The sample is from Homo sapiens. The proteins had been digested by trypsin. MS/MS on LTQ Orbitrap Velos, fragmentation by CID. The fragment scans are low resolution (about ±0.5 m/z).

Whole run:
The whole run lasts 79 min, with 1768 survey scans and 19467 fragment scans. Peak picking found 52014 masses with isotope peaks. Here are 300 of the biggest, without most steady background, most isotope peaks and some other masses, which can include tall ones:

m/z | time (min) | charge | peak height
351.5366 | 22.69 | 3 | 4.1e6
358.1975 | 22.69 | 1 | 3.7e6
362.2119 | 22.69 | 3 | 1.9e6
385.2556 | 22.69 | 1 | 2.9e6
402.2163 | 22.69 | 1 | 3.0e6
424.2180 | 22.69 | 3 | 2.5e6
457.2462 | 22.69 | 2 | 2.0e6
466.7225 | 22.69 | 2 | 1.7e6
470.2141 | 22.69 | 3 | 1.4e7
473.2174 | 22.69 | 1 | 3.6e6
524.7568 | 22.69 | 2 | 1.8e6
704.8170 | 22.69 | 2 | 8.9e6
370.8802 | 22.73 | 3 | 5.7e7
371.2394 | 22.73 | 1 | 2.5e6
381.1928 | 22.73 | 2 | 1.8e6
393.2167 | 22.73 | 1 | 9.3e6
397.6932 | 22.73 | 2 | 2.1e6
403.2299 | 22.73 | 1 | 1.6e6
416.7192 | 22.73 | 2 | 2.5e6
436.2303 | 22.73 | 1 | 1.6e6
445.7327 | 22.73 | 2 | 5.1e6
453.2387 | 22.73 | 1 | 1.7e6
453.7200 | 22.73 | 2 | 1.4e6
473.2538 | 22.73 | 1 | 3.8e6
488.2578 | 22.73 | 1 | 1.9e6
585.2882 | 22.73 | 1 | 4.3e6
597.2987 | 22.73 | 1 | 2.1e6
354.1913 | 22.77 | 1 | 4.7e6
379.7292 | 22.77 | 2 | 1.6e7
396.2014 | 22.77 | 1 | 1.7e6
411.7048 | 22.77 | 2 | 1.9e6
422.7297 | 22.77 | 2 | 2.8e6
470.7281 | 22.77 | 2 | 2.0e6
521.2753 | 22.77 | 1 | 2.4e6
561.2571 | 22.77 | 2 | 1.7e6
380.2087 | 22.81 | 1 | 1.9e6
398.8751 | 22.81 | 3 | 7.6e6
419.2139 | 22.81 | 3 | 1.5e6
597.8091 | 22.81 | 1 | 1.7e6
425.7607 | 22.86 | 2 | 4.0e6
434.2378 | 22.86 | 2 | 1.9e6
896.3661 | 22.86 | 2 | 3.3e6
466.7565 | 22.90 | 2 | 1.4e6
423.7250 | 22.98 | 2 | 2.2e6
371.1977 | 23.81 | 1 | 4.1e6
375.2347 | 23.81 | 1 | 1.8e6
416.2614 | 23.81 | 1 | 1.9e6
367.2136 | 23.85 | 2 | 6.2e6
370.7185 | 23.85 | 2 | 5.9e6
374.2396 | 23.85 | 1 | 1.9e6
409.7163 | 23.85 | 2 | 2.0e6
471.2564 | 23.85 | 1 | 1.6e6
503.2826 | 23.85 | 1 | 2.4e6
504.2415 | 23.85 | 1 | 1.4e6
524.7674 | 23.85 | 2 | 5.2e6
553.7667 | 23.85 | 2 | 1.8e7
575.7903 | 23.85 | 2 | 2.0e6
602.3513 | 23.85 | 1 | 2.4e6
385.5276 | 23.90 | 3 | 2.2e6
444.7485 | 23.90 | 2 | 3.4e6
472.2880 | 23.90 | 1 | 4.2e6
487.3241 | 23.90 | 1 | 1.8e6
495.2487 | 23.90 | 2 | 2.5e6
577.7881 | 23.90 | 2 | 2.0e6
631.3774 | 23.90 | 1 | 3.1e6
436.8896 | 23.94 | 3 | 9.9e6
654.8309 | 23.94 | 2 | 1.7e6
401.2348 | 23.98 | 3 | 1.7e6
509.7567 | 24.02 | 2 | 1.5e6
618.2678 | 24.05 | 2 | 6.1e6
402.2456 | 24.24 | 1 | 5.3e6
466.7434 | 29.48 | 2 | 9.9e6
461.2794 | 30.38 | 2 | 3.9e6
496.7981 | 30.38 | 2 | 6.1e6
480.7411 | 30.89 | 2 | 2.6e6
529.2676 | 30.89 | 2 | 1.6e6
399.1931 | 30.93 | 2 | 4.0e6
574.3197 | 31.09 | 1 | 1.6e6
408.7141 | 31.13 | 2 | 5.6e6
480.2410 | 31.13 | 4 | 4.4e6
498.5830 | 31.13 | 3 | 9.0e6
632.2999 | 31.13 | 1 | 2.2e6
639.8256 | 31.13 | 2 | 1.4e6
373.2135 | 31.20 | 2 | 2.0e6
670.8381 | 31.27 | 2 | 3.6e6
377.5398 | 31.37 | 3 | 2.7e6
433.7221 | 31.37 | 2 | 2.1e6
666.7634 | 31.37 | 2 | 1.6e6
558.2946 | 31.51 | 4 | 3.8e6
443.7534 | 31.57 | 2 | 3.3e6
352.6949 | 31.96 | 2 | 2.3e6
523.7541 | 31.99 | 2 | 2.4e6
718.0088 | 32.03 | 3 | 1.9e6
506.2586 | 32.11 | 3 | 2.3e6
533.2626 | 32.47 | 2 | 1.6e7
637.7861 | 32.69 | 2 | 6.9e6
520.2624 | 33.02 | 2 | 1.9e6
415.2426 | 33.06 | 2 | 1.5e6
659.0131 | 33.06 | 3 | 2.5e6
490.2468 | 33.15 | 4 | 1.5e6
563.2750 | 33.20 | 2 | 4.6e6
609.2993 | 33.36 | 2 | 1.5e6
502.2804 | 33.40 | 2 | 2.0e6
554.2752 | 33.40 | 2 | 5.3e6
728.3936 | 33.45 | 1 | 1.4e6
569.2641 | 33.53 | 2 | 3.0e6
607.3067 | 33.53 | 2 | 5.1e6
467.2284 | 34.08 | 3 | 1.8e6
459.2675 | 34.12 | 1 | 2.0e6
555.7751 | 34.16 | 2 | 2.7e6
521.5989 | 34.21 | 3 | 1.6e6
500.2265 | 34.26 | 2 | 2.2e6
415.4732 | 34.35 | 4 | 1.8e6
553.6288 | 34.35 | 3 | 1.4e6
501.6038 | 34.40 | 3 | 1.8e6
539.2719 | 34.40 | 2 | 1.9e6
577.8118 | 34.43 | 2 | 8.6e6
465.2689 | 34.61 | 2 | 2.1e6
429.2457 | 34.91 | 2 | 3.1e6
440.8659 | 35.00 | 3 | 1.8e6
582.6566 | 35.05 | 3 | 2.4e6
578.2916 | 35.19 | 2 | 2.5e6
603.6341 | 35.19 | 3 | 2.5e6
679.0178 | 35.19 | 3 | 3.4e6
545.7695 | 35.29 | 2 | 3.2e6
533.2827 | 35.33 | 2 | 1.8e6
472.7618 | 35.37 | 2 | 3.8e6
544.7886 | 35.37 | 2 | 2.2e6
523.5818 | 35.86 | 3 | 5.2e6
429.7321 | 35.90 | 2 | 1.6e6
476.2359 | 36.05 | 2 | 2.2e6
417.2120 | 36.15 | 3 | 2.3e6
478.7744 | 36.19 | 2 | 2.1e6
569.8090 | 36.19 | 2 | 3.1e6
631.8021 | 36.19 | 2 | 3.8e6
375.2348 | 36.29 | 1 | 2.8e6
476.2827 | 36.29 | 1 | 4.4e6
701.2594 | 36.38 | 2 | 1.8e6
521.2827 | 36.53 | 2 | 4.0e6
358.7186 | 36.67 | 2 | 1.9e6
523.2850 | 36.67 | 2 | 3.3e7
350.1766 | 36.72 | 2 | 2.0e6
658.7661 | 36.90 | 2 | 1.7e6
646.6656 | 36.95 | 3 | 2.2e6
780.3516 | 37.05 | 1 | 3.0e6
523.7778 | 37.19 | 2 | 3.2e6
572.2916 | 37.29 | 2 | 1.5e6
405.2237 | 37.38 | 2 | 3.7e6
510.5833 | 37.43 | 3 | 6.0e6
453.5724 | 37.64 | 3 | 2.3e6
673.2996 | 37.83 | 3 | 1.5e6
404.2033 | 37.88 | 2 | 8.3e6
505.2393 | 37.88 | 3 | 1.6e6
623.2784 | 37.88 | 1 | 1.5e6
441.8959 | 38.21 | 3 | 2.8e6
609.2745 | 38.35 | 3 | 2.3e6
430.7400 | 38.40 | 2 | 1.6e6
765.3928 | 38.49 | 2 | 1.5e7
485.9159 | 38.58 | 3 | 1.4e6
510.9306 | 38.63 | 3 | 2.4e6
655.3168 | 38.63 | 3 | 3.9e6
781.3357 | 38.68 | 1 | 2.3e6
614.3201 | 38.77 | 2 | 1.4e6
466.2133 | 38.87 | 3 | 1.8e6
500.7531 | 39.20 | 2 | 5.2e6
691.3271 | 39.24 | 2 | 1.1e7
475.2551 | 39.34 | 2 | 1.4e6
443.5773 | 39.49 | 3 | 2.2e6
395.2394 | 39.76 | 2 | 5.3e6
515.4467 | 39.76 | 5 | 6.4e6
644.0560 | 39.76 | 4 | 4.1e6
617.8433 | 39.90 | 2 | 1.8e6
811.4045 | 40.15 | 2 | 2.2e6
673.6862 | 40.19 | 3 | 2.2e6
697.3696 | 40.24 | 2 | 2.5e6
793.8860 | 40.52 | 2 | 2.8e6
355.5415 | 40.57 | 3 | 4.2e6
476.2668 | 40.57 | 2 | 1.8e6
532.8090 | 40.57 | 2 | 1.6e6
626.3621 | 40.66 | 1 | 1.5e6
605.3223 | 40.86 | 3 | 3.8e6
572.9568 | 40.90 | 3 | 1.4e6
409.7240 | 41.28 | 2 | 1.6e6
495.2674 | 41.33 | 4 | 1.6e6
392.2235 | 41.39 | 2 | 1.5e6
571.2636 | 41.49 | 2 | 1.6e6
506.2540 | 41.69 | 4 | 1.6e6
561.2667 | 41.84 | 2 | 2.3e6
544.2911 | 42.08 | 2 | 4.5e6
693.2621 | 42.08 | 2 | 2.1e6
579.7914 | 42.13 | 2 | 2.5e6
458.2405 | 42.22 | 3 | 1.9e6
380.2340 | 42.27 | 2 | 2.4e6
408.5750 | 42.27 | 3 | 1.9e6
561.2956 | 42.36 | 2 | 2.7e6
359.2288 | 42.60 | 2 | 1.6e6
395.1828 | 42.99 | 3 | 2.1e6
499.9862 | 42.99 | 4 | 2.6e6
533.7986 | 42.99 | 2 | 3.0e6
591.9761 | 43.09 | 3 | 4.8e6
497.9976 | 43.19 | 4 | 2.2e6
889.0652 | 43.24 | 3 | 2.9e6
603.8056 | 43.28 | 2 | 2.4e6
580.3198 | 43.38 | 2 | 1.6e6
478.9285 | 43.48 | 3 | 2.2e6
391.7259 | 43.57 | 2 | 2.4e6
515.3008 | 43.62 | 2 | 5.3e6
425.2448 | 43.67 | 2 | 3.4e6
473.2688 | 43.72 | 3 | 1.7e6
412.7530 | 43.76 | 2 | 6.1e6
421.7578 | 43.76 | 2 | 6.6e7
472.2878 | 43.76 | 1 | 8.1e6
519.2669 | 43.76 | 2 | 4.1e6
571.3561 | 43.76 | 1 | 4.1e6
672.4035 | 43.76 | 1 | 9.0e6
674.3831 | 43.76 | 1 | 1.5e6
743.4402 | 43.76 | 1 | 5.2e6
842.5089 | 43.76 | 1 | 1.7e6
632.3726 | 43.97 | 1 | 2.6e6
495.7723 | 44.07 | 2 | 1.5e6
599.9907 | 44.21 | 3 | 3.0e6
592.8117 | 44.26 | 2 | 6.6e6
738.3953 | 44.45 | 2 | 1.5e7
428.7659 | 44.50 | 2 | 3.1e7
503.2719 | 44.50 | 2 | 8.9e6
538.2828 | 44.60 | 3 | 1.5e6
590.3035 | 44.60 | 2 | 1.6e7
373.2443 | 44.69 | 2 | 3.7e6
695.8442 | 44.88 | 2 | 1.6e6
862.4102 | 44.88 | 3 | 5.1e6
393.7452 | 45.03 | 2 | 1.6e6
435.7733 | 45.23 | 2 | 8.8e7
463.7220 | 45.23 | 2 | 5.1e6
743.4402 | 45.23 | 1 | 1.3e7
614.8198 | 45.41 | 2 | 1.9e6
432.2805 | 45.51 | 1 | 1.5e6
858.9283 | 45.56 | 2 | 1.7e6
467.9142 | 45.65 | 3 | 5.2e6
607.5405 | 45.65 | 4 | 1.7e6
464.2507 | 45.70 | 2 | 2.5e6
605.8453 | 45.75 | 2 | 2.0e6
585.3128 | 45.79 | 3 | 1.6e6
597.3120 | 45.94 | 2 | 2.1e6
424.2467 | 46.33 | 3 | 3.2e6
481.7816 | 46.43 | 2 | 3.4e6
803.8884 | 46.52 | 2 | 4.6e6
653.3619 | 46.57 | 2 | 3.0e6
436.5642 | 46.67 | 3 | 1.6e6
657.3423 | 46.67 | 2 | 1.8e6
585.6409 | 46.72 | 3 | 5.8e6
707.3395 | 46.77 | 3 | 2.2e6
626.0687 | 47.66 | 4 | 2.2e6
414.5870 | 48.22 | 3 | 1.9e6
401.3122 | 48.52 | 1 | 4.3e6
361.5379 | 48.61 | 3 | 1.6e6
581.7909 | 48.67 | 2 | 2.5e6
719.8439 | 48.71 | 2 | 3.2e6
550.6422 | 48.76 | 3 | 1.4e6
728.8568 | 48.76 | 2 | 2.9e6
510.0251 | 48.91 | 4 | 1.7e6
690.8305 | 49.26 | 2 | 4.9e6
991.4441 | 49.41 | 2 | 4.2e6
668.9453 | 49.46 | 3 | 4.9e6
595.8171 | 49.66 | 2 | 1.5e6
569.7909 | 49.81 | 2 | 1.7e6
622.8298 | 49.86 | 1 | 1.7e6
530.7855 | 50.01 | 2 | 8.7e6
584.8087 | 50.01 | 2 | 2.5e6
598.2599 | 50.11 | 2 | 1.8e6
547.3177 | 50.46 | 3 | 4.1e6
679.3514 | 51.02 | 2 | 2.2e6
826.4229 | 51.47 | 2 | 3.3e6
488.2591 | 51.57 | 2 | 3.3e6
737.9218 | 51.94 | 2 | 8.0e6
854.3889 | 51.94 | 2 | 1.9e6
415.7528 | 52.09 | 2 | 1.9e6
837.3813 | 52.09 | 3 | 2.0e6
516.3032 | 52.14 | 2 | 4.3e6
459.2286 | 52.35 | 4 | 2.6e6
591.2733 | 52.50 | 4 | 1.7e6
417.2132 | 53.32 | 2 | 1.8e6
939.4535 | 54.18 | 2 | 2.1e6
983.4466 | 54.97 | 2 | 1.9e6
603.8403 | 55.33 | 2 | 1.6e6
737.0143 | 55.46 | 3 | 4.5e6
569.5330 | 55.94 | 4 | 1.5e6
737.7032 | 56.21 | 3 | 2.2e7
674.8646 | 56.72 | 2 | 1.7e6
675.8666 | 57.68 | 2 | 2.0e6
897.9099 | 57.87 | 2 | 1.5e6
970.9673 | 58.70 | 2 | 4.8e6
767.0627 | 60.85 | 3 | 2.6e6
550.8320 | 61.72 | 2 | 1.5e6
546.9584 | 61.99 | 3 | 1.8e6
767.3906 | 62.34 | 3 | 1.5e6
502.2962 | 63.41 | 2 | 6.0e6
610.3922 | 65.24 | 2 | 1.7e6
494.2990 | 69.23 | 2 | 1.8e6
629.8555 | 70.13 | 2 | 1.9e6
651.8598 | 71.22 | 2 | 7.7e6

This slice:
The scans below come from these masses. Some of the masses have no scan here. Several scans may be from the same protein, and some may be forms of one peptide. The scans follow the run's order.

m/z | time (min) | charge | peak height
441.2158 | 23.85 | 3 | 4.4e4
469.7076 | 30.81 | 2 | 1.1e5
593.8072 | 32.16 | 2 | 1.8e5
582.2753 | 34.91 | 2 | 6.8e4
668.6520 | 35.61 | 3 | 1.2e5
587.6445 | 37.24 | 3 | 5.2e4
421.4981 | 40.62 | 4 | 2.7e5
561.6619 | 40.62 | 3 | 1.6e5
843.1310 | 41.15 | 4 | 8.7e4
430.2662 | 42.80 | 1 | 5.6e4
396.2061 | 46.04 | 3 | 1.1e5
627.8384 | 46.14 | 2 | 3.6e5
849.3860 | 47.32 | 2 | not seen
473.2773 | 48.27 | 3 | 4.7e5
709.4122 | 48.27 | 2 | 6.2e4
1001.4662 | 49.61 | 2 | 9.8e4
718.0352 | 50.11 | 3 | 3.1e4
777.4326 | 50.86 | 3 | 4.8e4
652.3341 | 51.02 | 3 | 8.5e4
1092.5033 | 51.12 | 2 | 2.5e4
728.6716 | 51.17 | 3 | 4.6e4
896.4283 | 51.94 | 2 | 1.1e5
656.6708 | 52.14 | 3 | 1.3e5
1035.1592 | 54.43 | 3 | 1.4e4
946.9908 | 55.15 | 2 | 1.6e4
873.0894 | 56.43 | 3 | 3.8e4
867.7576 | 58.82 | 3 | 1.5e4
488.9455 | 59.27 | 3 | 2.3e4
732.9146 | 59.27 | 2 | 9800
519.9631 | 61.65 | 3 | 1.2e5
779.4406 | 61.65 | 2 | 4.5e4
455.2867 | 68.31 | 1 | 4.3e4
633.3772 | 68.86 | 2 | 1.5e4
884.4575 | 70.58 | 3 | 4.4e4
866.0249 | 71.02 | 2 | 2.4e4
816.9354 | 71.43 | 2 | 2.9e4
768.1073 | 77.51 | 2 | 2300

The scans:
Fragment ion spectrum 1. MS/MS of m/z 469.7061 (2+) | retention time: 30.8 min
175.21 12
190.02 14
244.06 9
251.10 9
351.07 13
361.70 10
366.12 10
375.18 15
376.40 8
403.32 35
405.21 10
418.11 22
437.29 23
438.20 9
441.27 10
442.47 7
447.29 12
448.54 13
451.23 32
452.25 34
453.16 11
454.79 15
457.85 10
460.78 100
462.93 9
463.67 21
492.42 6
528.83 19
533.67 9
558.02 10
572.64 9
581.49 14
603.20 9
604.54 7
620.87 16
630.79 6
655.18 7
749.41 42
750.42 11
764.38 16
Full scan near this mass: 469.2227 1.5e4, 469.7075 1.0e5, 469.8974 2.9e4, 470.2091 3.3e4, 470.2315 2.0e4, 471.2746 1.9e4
Peak assignments:
- 175.21: y1
- 492.42: y4
- 749.41: y7
- 190.02: b1
- 447.29: b4
- 764.38: b7
- 460.78: p-18^2+
- 750.42: y7 isotope
Peptide matches:
  (+42.01)-M(+15.99)EGAM(+15.99)AVR	0.90

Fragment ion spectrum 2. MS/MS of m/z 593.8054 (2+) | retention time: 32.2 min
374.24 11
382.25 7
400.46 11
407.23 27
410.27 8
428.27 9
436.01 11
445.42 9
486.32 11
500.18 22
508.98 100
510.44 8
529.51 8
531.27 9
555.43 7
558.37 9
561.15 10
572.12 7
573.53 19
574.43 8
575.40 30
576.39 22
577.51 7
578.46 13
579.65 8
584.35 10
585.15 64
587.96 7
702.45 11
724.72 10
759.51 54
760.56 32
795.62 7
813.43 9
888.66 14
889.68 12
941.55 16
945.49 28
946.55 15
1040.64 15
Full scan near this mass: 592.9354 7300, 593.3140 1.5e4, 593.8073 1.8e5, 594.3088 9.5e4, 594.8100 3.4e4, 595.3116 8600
Peak assignments:
- 374.24: y3
- 445.42: y4
- 573.53: y5
- 702.45: y6
- 759.51: y7
- 888.66: y8
- 945.49: y9
- 508.98: y10^2+
- 428.27: b5
- 813.43: b9
- 941.55: b10
- 1040.64: b11
- 555.43: y5-18
- 410.27: b5-18
- 795.62: b9-18
- 585.15: p-18^2+
- 574.43: y5 isotope
- 760.56: y7 isotope
- 946.55: y9 isotope
Peptide matches:
  GLAGEGEQAQVK	0.99

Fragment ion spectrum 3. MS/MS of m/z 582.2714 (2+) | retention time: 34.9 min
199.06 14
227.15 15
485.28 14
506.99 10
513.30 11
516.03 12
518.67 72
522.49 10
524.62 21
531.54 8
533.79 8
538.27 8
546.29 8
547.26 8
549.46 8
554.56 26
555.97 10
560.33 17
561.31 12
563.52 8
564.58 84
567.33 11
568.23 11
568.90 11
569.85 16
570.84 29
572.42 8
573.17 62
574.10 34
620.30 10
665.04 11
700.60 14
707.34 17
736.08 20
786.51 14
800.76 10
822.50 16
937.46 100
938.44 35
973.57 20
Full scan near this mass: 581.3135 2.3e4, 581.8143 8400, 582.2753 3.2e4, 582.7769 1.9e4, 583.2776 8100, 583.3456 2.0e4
Peak assignments:
- 620.30: y6
- 707.34: y7
- 822.50: y8
- 937.46: y9
- 227.15: b2
- 973.57: b9
- 573.17: p-18^2+
- 938.44: y9 isotope
Peptide matches:
  ILDDSKDSVGD	0.99

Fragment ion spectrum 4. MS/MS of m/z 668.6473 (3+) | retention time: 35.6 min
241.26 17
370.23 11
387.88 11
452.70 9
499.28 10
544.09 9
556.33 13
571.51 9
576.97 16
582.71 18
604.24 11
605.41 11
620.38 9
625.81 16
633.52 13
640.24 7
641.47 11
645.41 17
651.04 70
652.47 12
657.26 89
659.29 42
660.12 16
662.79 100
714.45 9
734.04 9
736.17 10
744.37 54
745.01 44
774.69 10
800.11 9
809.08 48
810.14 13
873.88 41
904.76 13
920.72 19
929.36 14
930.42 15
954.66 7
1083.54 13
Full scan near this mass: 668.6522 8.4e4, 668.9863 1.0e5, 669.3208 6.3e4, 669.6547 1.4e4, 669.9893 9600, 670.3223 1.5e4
Peak assignments:
- 645.41: y5
- 659.29: y10^2+
- 809.08: y13^2+
- 873.88: y14^2+
- 582.71: y14^3+
- 625.81: y15^3+
- 370.23: b3-18
- 556.33: b5-18
- 954.66: b8-18
- 1083.54: b9-18
- 499.28: y4-18 or b4-18
- 744.37: y12^2+ or b12^2+
- 662.79: p-18^3+
Peptide matches:
  EEEEGIREEEEQLKEK	0.99

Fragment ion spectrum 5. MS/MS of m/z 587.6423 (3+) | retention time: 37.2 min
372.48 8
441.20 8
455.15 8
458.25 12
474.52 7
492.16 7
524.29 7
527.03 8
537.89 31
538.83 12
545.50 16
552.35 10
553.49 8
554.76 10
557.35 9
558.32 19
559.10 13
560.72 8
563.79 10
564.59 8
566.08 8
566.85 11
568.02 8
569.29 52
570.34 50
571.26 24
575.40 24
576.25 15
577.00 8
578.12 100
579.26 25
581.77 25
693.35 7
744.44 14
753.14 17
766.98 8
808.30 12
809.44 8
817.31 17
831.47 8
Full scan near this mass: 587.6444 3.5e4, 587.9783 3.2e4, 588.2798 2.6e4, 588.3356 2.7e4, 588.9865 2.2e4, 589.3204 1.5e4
Peak assignments:
- 744.44: y6
- 831.47: y7
- 753.14: y14^2+
- 817.31: y15^2+
- 558.32: b5
Peptide matches:
  KQSTISPSTSYSLKPH	0.80

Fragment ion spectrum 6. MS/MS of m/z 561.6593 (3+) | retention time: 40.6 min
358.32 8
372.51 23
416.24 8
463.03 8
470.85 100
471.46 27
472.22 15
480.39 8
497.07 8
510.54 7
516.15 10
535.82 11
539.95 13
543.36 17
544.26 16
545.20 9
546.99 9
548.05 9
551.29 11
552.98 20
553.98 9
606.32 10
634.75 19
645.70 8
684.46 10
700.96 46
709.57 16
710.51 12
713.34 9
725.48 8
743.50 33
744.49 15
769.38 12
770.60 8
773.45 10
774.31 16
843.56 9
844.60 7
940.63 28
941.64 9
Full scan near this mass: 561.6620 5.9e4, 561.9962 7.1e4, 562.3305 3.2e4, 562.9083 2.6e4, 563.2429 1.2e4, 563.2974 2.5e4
Peak assignments:
- 416.24: y4
- 843.56: y8
- 940.63: y9
- 470.85: y9^2+
- 645.70: y12^2+
- 709.57: y13^2+
- 773.45: y14^2+
- 516.15: y14^3+
- 606.32: b5
- 743.50: b6
- 372.51: b6^2+
- 634.75: b11^2+
- 725.48: b6-18
- 769.38: b14^2+ or y7-17
- 744.49: b6 isotope
- 941.64: y9 isotope
Peptide matches:
  HKQVIHPGLQEVGLK	0.99

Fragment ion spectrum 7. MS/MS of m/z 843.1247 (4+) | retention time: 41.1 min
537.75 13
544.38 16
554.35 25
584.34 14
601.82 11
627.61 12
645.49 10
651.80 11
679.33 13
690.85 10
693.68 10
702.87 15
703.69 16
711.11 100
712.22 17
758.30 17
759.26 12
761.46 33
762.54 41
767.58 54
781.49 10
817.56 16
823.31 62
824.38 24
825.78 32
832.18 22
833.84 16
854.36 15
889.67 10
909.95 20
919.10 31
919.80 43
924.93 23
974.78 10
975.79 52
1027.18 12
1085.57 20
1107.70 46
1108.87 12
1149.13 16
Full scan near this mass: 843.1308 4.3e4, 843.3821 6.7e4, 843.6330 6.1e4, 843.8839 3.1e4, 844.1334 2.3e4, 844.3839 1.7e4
Peak assignments:
- 781.49: y7
- 1107.70: y11
- 554.35: y11^2+
- 711.11: y14^2+
- 761.46: y15^2+
- 825.78: y16^2+
- 854.36: y17^2+
- 919.10: y18^2+
- 1027.18: y20^2+
- 1149.13: y22^2+
- 601.82: b10^2+
- 702.87: b12^2+
- 767.58: b13^2+
- 832.18: b14^2+
- 924.93: b16^2+
- 975.79: b17^2+
- 1108.87: y11 isotope
Peptide matches:
  GERPTM(+15.99)QEQEDSEEGETPTDPSAAHDGIVIK	0.90

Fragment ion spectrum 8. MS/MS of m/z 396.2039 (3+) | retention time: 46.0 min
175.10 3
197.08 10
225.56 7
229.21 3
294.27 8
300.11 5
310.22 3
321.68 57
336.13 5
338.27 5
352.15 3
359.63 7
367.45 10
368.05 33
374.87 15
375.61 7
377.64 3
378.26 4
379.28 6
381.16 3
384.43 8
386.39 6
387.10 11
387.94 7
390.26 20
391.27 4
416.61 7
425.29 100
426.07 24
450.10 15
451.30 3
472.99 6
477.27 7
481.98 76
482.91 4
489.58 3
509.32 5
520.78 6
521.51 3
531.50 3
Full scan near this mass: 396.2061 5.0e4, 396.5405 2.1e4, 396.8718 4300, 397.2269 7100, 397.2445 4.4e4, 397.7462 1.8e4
Peak assignments:
- 175.10: y1
- 450.10: y3
- 294.27: y4^2+
- 368.05: y5^2+
- 425.29: y6^2+
- 481.98: y7^2+
- 321.68: y7^3+
- 338.27: b3
- 197.08: a2
- 310.22: a3
- 390.26: p-18^3+
- 451.30: y3 isotope
Peptide matches:
  (-17.03)-QLLDM(+15.99)HFKR	0.98

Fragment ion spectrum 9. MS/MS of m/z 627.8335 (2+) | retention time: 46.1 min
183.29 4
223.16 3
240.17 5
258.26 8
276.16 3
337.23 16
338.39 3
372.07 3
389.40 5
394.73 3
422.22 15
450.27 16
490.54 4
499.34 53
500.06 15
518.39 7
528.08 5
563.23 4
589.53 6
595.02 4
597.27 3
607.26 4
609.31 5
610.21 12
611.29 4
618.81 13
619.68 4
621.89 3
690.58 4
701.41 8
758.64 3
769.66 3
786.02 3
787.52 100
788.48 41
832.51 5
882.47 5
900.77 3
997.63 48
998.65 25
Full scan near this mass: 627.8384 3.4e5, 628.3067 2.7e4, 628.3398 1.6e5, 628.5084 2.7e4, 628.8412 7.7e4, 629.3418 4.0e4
Peak assignments:
- 276.16: y2
- 389.40: y3
- 518.39: y4
- 589.53: y5
- 690.58: y6
- 787.52: y7
- 997.63: y9
- 499.34: y9^2+
- 258.26: b2
- 769.66: y7-18
- 240.17: b2-18
- 337.23: b3-18
- 450.27: b4-18
- 618.81: p-18^2+
- 788.48: y7 isotope
- 998.65: y9 isotope
Peptide matches:
  EQPLPTAEITR	0.99

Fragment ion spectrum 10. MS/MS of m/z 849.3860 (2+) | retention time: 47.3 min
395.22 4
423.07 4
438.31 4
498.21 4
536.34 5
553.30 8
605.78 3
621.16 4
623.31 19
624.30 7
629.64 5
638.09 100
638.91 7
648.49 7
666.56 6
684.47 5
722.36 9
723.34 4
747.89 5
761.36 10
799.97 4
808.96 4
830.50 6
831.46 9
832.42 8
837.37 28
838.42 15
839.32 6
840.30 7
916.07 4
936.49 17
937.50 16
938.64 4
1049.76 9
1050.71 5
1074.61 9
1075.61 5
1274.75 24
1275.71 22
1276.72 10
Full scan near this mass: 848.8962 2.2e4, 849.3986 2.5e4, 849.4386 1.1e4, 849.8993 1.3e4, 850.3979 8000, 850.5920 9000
Peak assignments:
- 536.34: y4
- 623.31: y5
- 722.36: y6
- 837.37: y7
- 936.49: y8
- 1049.76: y9
- 1274.75: y11
- 638.09: y11^2+
- 747.89: y13^2+
- 423.07: b4
- 648.49: b6
- 761.36: b7
- 1074.61: b10
- 395.22: a4
- 624.30: y5 isotope
- 723.34: y6 isotope
- 838.42: y7 isotope
- 1050.71: y9 isotope
- 1075.61: b10 isotope
Peptide matches:
  DSGYPQIVDVSNM(+15.99)QK via the M+1 peak	0.65
  DSGYPQIVDVSN(+0.98)M(+15.99)QK	0.15

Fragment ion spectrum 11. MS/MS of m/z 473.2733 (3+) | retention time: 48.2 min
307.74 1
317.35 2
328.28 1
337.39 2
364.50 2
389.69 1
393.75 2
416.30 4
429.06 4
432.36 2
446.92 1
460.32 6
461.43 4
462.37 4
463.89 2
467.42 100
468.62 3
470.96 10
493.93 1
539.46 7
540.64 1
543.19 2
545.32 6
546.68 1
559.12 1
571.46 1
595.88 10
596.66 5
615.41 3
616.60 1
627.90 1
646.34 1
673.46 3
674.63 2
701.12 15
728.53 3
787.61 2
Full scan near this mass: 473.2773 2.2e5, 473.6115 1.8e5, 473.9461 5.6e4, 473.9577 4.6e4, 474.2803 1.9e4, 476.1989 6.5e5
Peak assignments:
- 317.35: y3
- 416.30: y4
- 545.32: y5
- 673.46: y6
- 470.96: y9^2+
- 539.46: y10^2+
- 595.88: y11^2+
- 460.32: b4-18
- 615.41: b6-17
- 728.53: b7-17
- 467.42: p-18^3+
- 616.60: b6-17 isotope
Peptide matches:
  QVIHPGLQEVGLK	0.99

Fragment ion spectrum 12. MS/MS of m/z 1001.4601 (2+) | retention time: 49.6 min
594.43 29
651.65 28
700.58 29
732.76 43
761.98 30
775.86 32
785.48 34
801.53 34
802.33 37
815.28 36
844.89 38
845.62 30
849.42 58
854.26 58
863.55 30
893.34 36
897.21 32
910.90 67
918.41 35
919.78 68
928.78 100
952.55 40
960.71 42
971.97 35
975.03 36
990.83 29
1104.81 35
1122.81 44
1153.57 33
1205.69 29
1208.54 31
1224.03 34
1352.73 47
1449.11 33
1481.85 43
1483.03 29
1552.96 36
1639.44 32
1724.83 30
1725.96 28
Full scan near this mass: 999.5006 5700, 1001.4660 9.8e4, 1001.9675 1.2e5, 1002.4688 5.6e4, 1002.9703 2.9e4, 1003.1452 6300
Peak assignments:
- 1153.57: y11
- 844.89: y16^2+
- 849.42: b8
- 1122.81: b11
- 1352.73: b13
- 1481.85: b14
- 928.78: b18^2+
- 863.55: y8-17
- 1205.69: b12-18
- 1724.83: b17-18
- 651.65: a6
- 1483.03: b14 isotope
- 1725.96: b17-18 isotope
Peptide matches:
  EALDIHAVDGTTEESSSLQ	0.85

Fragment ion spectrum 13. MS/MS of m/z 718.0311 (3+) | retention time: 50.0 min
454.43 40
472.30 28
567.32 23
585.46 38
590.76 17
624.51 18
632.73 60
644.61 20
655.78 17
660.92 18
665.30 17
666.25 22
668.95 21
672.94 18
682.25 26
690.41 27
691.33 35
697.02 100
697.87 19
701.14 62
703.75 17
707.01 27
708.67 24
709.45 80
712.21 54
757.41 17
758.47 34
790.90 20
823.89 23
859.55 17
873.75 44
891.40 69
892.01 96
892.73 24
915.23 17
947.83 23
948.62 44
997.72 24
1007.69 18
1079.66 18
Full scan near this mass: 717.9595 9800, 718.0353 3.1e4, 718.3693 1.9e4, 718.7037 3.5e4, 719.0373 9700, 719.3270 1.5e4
Peak assignments:
- 590.76: y10^2+
- 758.47: y13^2+
- 891.40: y15^2+
- 632.73: y16^3+
- 997.72: y17^2+
- 624.51: b11^2+
- 712.21: p-18^3+
Peptide matches:
  GTVIHEVHVQM(+15.99)QELSLGMK	0.85
  GTVIHEVHVQMQELSLGM(+15.99)K	0.05
The doubt is over which residue is modified.

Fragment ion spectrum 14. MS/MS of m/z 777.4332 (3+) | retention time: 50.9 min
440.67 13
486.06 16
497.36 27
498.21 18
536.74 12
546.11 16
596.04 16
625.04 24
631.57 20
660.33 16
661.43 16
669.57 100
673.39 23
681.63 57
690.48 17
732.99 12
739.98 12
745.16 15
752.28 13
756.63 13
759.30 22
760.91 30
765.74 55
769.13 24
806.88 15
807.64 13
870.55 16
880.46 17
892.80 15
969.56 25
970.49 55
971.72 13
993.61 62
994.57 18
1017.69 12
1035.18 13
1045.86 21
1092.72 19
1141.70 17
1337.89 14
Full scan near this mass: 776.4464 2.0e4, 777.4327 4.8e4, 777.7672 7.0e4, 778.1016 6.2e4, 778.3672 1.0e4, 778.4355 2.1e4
Peak assignments:
- 969.56: y9
- 1141.70: y11
- 1337.89: y13
- 669.57: y13^2+
- 880.46: b8
- 993.61: b9
- 497.36: b9^2+
- 546.11: b10^2+
- 681.63: b13^2+
- 1092.72: b21^2+
- 994.57: b9 isotope
Peptide matches:
  RPIENAAQIPVATPQVSPNTVK	0.90

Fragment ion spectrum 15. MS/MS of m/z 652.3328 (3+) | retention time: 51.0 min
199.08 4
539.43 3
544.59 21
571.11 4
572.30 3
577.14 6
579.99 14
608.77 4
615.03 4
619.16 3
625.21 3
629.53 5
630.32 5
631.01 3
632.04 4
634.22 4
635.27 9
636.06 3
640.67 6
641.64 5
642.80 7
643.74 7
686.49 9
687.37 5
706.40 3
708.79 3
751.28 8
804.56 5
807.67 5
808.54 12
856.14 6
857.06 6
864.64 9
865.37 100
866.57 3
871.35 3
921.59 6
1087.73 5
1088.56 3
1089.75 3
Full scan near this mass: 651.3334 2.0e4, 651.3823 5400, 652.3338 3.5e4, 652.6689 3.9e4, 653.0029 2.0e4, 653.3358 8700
Peak assignments:
- 706.40: y6
- 1087.73: y9
- 544.59: y9^2+
- 579.99: y10^2+
- 629.53: y11^2+
- 686.49: y12^2+
- 751.28: y13^2+
- 865.37: y15^2+
- 921.59: y16^2+
- 199.08: a2
- 1088.56: y9 isotope
Peptide matches:
  LLNNENVAPFHSELTEK	0.99

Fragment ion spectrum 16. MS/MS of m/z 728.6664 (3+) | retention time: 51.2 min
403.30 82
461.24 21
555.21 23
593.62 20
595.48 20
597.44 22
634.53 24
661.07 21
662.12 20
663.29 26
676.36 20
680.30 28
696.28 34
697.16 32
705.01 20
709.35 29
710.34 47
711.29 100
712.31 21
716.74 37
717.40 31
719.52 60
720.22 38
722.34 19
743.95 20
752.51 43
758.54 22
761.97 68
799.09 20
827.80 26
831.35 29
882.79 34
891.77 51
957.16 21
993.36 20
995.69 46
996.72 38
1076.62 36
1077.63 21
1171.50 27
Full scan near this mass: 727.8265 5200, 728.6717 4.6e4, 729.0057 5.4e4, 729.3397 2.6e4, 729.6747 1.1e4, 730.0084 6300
Peak assignments:
- 403.30: y3
- 663.29: y5
- 995.69: y8
- 555.21: y9^2+
- 1076.62: b11
- 595.48: b12^2+
- 891.77: b17^2+
- 758.54: b8-17
- 752.51: b15-18^2+
- 882.79: b17-18^2+
- 1077.63: b11 isotope
Peptide matches:
  QQEGSSASSVDLGQM(+15.99)FINNR	0.90

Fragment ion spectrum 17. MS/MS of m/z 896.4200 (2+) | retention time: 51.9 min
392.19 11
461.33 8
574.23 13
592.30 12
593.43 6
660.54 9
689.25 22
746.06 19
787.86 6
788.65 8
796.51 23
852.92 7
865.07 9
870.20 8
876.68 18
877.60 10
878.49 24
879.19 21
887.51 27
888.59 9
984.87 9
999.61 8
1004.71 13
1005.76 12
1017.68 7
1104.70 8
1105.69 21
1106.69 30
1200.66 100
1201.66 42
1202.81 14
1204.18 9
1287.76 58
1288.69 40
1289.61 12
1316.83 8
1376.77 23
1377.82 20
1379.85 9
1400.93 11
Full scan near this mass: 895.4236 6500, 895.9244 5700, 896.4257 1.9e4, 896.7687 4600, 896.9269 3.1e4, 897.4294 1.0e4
Peak assignments:
- 660.54: y6
- 876.68: y8
- 1004.71: y9
- 1200.66: y11
- 1287.76: y12
- 1400.93: y13
- 392.19: b3
- 592.30: b5
- 689.25: b6
- 788.65: b7
- 1017.68: b9
- 1316.83: b12
- 574.23: b5-18
- 999.61: b9-18
- 1104.70: a10
- 887.51: p-18^2+
- 593.43: b5 isotope
- 877.60: y8 isotope
- 1201.66: y11 isotope
- 1288.69: y12 isotope
Peptide matches:
  M(+15.99)EDISPVQTDALDSVR	0.99

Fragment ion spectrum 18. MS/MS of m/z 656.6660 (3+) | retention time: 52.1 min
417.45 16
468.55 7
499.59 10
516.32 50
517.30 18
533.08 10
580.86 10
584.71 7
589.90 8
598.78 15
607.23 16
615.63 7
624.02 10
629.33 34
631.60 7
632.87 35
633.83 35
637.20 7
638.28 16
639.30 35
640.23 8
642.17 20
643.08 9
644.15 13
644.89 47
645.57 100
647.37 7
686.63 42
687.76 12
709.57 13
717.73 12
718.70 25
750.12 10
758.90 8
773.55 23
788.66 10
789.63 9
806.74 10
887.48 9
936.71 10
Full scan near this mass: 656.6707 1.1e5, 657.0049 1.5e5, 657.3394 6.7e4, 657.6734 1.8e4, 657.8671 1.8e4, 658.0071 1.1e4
Peak assignments:
- 417.45: y3
- 516.32: y4
- 629.33: y5
- 686.63: y6
- 773.55: y7
- 887.48: y8
- 750.12: y13^2+
- 806.74: y14^2+
- 607.23: b5
- 598.78: b10^2+
- 642.17: b11^2+
- 468.55: b8-18^2+
- 632.87: b11-18^2+
- 517.30: y4 isotope
- 687.76: y6 isotope
Peptide matches:
  ENLLHQAM(+15.99)QNSGIVLER	0.99

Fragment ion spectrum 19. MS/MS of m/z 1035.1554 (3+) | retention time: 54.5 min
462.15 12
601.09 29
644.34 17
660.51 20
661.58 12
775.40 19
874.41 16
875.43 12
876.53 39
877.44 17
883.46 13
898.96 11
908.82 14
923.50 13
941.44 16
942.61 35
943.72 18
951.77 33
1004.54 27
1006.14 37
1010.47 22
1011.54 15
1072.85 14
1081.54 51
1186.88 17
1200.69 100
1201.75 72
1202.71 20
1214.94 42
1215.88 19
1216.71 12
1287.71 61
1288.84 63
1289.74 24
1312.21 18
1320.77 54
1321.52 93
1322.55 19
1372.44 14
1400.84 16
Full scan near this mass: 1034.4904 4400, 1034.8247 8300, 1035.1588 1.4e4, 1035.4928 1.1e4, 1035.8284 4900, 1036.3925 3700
Peak assignments:
- 660.51: y6
- 775.40: y7
- 876.53: y8
- 1004.54: y9
- 1200.69: y11
- 601.09: y11^2+
- 1287.71: y12
- 644.34: y12^2+
- 1400.84: y13
- 1214.94: y23^2+
- 1320.77: y25^2+
- 462.15: b5
- 941.44: b10
- 951.77: b19^2+
- 923.50: b10-18
- 1010.47: b11-18
- 898.96: b18-18^2+
- 942.61: b19-18^2+
- 877.44: y8 isotope
- 1011.54: b11-18 isotope
- 1201.75: y11 isotope
Peptide matches:
  SGSETPDGPLSP(+15.99)GKMEDISPVQTDALDSVR via the M+2 peak	0.55
  SGSETPDGPLSPGKM(+15.99)EDISPVQTDALDSVR via the M+2 peak	0.30
The doubt is over which residue is modified.

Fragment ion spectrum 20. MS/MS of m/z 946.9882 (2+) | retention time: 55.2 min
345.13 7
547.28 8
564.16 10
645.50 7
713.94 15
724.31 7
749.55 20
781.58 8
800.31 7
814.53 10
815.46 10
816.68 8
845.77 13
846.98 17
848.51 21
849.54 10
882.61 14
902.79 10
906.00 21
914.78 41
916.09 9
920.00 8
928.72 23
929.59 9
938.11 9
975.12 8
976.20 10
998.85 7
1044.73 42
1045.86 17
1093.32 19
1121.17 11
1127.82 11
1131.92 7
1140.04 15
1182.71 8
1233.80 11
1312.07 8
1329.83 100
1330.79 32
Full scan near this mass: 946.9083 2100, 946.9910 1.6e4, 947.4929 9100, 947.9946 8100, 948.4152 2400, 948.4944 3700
Peak assignments:
- 345.13: y3
- 749.55: y6
- 848.51: y7
- 1044.73: y9
- 1131.92: y10
- 1329.83: y12
- 564.16: b6
- 547.28: b6-17
- 938.11: p-18^2+
- 1045.86: y9 isotope
- 1330.79: y12 isotope
Peptide matches:
  GFSSNAPTSPVVYQLPTK	0.90

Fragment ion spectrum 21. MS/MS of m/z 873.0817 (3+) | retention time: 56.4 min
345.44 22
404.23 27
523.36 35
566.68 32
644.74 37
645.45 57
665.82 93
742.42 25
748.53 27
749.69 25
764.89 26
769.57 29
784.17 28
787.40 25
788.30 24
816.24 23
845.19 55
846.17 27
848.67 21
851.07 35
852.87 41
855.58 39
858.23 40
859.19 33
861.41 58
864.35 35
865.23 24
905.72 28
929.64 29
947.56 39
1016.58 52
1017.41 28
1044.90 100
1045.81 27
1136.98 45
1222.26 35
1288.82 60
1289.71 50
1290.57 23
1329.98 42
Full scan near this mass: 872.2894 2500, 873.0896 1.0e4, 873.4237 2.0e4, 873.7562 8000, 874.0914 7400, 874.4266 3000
Relative to scan 20, this peptide measures about 724.26 Da heavier. Shared peaks include scan 20's y3, y7, y9 and y12. Moved by the same mass: scan 20's b6 to 1288.82 (b12 here).
Peak assignments:
- 345.44: y3
- 848.67: y7
- 1044.90: y9
- 566.68: y10^2+
- 1329.98: y12
- 665.82: y12^2+
- 845.19: y16^2+
- 929.64: b8
- 1288.82: b12
- 644.74: b12^2+
- 787.40: b15^2+
- 1016.58: b9 or b19^2+
- 1045.81: y9 isotope
- 1289.71: b12 isotope
Peptide matches:
  LM(+15.99)ETSM(+15.99)GFSSNAPTSPVVYQLPTK	0.90

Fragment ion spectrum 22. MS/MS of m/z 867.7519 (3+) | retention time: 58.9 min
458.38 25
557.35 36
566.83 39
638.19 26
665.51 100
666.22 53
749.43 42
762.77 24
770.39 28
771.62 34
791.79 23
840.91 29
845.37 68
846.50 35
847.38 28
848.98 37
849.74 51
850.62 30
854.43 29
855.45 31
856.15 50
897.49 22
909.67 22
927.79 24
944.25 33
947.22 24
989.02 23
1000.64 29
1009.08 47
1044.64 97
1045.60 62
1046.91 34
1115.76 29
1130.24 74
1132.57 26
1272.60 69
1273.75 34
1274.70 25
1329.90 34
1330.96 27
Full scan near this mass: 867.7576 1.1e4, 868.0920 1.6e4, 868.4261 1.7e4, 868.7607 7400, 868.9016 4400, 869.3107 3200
Compared with scan 21, the neutral mass is about 15.99 Da lighter. Recurring here: that scan's y9, y12, y12^2+ and y16^2+. Shifted by that mass: that scan's b12 to 1272.60.
Peak assignments:
- 458.38: y4
- 749.43: y6
- 1044.64: y9
- 1329.90: y12
- 665.51: y12^2+
- 845.37: y16^2+
- 947.22: y18^2+
- 1272.60: b12
- 909.67: y17-18^2+
- 770.39: b15-18^2+
- 1045.60: y9 isotope
- 1273.75: b12 isotope
- 1330.96: y12 isotope
Peptide matches:
  LMETSM(+15.99)GFSSNAPTSPVVYQLPTK	0.55
  LM(+15.99)ETSMGFSSNAPTSPVVYQLPTK	0.35
The doubt is over which residue is modified.

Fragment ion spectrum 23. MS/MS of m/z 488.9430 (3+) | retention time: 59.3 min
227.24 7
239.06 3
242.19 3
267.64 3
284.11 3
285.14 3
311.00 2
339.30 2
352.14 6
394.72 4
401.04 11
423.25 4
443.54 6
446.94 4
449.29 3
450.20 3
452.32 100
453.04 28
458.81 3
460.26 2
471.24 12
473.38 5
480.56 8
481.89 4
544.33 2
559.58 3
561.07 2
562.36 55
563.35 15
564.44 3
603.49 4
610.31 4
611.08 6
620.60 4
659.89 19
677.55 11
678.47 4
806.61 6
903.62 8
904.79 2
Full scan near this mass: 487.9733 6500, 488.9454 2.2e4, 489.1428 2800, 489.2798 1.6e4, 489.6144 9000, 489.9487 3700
Peak assignments:
- 473.38: y4
- 620.60: y5
- 677.55: y6
- 339.30: y6^2+
- 806.61: y7
- 903.62: y8
- 452.32: y8^2+
- 449.29: b4
- 562.36: b5
- 561.07: b10^2+
- 659.89: b12^2+
- 603.49: y5-17
- 563.35: b5 isotope
- 678.47: y6 isotope
- 904.79: y8 isotope
Peptide matches:
  HTLPLPEGFQVVK	0.99

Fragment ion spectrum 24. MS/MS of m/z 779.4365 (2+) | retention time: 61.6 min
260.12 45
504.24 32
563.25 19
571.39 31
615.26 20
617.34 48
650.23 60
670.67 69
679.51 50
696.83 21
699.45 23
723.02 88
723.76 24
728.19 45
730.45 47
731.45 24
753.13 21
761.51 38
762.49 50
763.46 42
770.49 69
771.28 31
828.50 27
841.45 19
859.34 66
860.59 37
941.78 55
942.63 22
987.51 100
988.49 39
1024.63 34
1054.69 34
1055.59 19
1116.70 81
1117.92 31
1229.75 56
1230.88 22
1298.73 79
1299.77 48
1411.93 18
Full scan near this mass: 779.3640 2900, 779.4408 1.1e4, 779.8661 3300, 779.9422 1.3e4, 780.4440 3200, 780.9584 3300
Peak assignments:
- 260.12: y2
- 504.24: y4
- 617.34: y5
- 730.45: y6
- 859.34: y7
- 987.51: y8
- 1116.70: y9
- 1229.75: y10
- 615.26: y10^2+
- 679.51: y11^2+
- 723.02: y12^2+
- 571.39: b5
- 699.45: b6
- 828.50: b7
- 941.78: b8
- 1054.69: b9
- 1298.73: b11
- 1411.93: b12
- 841.45: y7-18
- 770.49: p-18^2+
- 731.45: y6 isotope
- 942.63: b8 isotope
- 988.49: y8 isotope
- 1055.59: b9 isotope
- 1230.88: y10 isotope
- 1299.77: b11 isotope
Peptide matches:
  ISQLEKELIEDLK	0.99

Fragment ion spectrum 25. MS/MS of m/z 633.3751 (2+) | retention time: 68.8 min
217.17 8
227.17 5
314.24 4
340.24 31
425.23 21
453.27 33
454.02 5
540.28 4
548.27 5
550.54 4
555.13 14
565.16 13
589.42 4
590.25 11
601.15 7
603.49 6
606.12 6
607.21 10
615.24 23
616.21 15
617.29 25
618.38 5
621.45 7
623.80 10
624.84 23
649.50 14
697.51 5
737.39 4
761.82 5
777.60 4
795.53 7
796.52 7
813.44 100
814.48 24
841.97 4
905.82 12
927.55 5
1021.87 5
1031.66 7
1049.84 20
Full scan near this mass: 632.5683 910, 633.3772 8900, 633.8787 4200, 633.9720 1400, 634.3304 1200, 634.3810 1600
Peak assignments:
- 217.17: y2
- 617.29: y6
- 813.44: y8
- 227.17: b2
- 340.24: b3
- 453.27: b4
- 550.54: b5
- 649.50: b6
- 777.60: b7
- 1049.84: b10
- 795.53: y8-18
- 796.52: y8-17
- 1031.66: b10-18
- 425.23: a4
- 621.45: a6
- 618.38: y6 isotope
- 814.48: y8 isotope
Peptide matches:
  LLLIPVQQGSPT	0.99

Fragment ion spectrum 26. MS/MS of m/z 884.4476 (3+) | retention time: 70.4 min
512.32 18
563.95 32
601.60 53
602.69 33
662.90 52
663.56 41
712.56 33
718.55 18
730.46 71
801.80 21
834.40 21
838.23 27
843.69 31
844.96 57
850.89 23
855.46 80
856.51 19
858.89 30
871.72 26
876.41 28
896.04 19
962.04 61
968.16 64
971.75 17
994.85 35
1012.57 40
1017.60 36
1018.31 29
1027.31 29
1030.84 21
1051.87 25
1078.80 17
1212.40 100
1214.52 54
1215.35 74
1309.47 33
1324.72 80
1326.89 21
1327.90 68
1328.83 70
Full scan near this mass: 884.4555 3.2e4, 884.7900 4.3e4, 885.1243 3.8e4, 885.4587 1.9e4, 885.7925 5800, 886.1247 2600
Peak assignments:
- 601.60: y5
- 730.46: y6
- 843.69: y7
- 563.95: y10^2+
- 1324.72: y12
- 662.90: y12^2+
- 850.89: y15^2+
- 1214.52: b11
- 1327.90: b12
- 896.04: b17-18^2+
- 855.46: b8 or b16^2+
- 1212.40: y22^2+ or b22^2+
- 1328.83: b12 isotope
Peptide matches:
  VEGEVDPEPVYIPTPSVIEPM(+15.99)KPL	0.70
  VEGEVDPEPVYIPTPSVIEP(+15.99)MKPL	0.10
  VEGEVDPEPVYIPTPSVIEPMKP(+15.99)L	0.10
The doubt is over which residue is modified.

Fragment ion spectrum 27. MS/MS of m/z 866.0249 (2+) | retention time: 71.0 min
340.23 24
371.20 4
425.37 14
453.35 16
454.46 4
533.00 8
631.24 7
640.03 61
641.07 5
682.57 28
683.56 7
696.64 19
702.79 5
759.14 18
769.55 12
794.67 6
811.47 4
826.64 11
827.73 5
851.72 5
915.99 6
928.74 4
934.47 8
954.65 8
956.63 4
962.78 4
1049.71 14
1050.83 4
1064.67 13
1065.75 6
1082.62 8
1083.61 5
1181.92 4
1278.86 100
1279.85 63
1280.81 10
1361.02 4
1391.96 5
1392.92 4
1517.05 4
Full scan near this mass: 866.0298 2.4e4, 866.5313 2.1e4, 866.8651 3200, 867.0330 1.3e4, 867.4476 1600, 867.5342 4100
Relative to scan 25, the neutral mass is about 465.30 Da heavier. The peaks in common include scan 25's b3, b4 and b10. Shifted by that mass: that scan's y2 to 682.57 (y6 here), y6 to 1082.62 (y10 here), y8 to 1278.86 (y12 here).
Peak assignments:
- 371.20: y3
- 682.57: y6
- 769.55: y7
- 826.64: y8
- 954.65: y9
- 1082.62: y10
- 1181.92: y11
- 1278.86: y12
- 640.03: y12^2+
- 1391.96: y13
- 696.64: y13^2+
- 340.23: b3
- 453.35: b4
- 962.78: b9
- 1049.71: b10
- 1361.02: b13
- 1517.05: b14
- 759.14: b14^2+
- 1064.67: y10-18
- 533.00: y10-18^2+
- 425.37: a4
- 454.46: b4 isotope
- 683.56: y6 isotope
- 827.73: y8 isotope
- 1050.83: b10 isotope
- 1083.61: y10 isotope
- 1279.85: y12 isotope
- 1392.92: y13 isotope
Peptide matches:
  LLLIPVQQGSPTLRPV	0.99

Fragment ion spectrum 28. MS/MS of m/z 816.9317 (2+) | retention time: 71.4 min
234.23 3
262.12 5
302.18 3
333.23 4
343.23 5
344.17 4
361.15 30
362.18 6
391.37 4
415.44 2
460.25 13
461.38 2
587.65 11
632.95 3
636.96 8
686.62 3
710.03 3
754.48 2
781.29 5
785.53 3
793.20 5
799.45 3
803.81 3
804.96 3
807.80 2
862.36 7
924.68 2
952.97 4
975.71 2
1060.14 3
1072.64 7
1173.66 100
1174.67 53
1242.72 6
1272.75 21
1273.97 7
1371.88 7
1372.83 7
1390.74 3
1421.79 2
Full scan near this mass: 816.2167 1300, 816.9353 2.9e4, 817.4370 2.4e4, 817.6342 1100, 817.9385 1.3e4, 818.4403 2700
Peak assignments:
- 391.37: y3
- 862.36: y7
- 1173.66: y10
- 587.65: y10^2+
- 1272.75: y11
- 636.96: y11^2+
- 686.62: y12^2+
- 262.12: b2
- 361.15: b3
- 460.25: b4
- 1242.72: b11
- 343.23: b3-18
- 754.48: b7-17
- 234.23: a2
- 333.23: a3
- 362.18: b3 isotope
- 461.38: b4 isotope
- 1174.67: y10 isotope
Peptide matches:
  NFVVPTLDENIFPK	0.90

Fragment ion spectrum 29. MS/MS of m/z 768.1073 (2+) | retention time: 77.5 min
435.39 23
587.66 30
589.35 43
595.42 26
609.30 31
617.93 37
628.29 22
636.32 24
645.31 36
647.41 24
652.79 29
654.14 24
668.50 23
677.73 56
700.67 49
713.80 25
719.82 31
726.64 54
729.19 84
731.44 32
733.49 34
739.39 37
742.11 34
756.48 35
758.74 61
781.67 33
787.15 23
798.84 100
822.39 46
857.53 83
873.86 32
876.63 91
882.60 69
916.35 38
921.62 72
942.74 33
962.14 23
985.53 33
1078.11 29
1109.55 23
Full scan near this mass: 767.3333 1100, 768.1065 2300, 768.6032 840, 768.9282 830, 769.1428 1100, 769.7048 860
Peak assignments: no ion series assigned
Peptide matches: unidentified

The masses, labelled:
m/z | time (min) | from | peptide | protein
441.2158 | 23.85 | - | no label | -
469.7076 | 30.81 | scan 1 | (+42.01)-M(+15.99)EGAM(+15.99)AVR | E4F1
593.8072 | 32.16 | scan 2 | GLAGEGEQAQVK | E4F1
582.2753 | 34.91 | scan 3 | ILDDSKDSVGD | MGA
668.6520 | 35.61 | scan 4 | EEEEGIREEEEQLKEK | MGA
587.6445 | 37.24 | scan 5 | KQSTISPSTSYSLKPH (uncertain) | MGA, if the peptide is right
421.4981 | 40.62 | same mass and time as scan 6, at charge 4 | HKQVIHPGLQEVGLK | MGA
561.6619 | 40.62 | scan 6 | HKQVIHPGLQEVGLK | MGA
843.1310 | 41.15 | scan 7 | GERPTM(+15.99)QEQEDSEEGETPTDPSAAHDGIVIK | ZNF777
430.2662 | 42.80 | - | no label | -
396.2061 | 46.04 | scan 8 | (-17.03)-QLLDM(+15.99)HFKR | CTCF
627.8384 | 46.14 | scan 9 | EQPLPTAEITR | ZNF777
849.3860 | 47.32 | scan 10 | DSGYPQIVDVSNM(+15.99)QK via the M+1 peak (modification uncertain) | MGA
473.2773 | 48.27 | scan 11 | QVIHPGLQEVGLK | MGA
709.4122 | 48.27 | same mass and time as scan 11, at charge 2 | QVIHPGLQEVGLK | MGA
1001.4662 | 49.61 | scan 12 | EALDIHAVDGTTEESSSLQ | MGA
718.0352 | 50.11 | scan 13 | GTVIHEVHVQM(+15.99)QELSLGMK (site uncertain) | E4F1
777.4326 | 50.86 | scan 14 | RPIENAAQIPVATPQVSPNTVK | a variant or close relative of MGA
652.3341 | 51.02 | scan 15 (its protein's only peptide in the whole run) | LLNNENVAPFHSELTEK | ZBTB41 (rests on one peptide)
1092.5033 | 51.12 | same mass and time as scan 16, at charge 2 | QQEGSSASSVDLGQM(+15.99)FINNR | MGA
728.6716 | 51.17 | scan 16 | QQEGSSASSVDLGQM(+15.99)FINNR | MGA
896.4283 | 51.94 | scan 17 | M(+15.99)EDISPVQTDALDSVR | MGA
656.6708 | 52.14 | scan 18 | ENLLHQAM(+15.99)QNSGIVLER | E4F1
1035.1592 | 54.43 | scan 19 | SGSETPDGPLSP(+15.99)GKMEDISPVQTDALDSVR via the M+2 peak (site uncertain) | MGA
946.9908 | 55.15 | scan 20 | GFSSNAPTSPVVYQLPTK | MGA
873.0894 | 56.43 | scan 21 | LM(+15.99)ETSM(+15.99)GFSSNAPTSPVVYQLPTK | MGA
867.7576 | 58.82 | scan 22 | LMETSM(+15.99)GFSSNAPTSPVVYQLPTK (site uncertain) | MGA
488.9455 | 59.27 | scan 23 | HTLPLPEGFQVVK | CTCF
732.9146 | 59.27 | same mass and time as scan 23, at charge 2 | HTLPLPEGFQVVK | CTCF
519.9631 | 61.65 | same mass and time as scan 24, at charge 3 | ISQLEKELIEDLK | MGA
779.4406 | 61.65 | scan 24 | ISQLEKELIEDLK | MGA
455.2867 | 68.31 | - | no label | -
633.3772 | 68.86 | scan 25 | LLLIPVQQGSPT | MGA
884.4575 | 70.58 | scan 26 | VEGEVDPEPVYIPTPSVIEPM(+15.99)KPL (site uncertain) | MGA
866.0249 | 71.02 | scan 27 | LLLIPVQQGSPTLRPV | MGA
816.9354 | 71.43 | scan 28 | NFVVPTLDENIFPK | MGA
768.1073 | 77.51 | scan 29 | no label | -

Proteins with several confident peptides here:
- Scans 1, 2, 13 and 18: 4 peptides of Transcription factor E4F1 (E4F1, Q66K89). These scans cover residues 1-8, 172-183, 329-347 and 368-384 of its 784 residues.
- Scans 3, 4, 6, 10, 11, 12, 14, 16, 17, 19, 20, 21, 22, 24, 25, 26, 27 and 28: 17 peptides of MAX gene-associated protein (MGA, Q8IWI9) or of its close relatives. Scan 5 may belong here too.
- Scans 7 and 9: 2 peptides of Zinc finger protein 777 (ZNF777, Q9ULD5). These scans cover residues 175-185 and 340-370 of its 831 residues.
- Scans 8 and 23: 2 peptides of Transcriptional repressor CTCF (CTCF, P49711). These scans cover residues 156-168 and 536-544 of its 727 residues.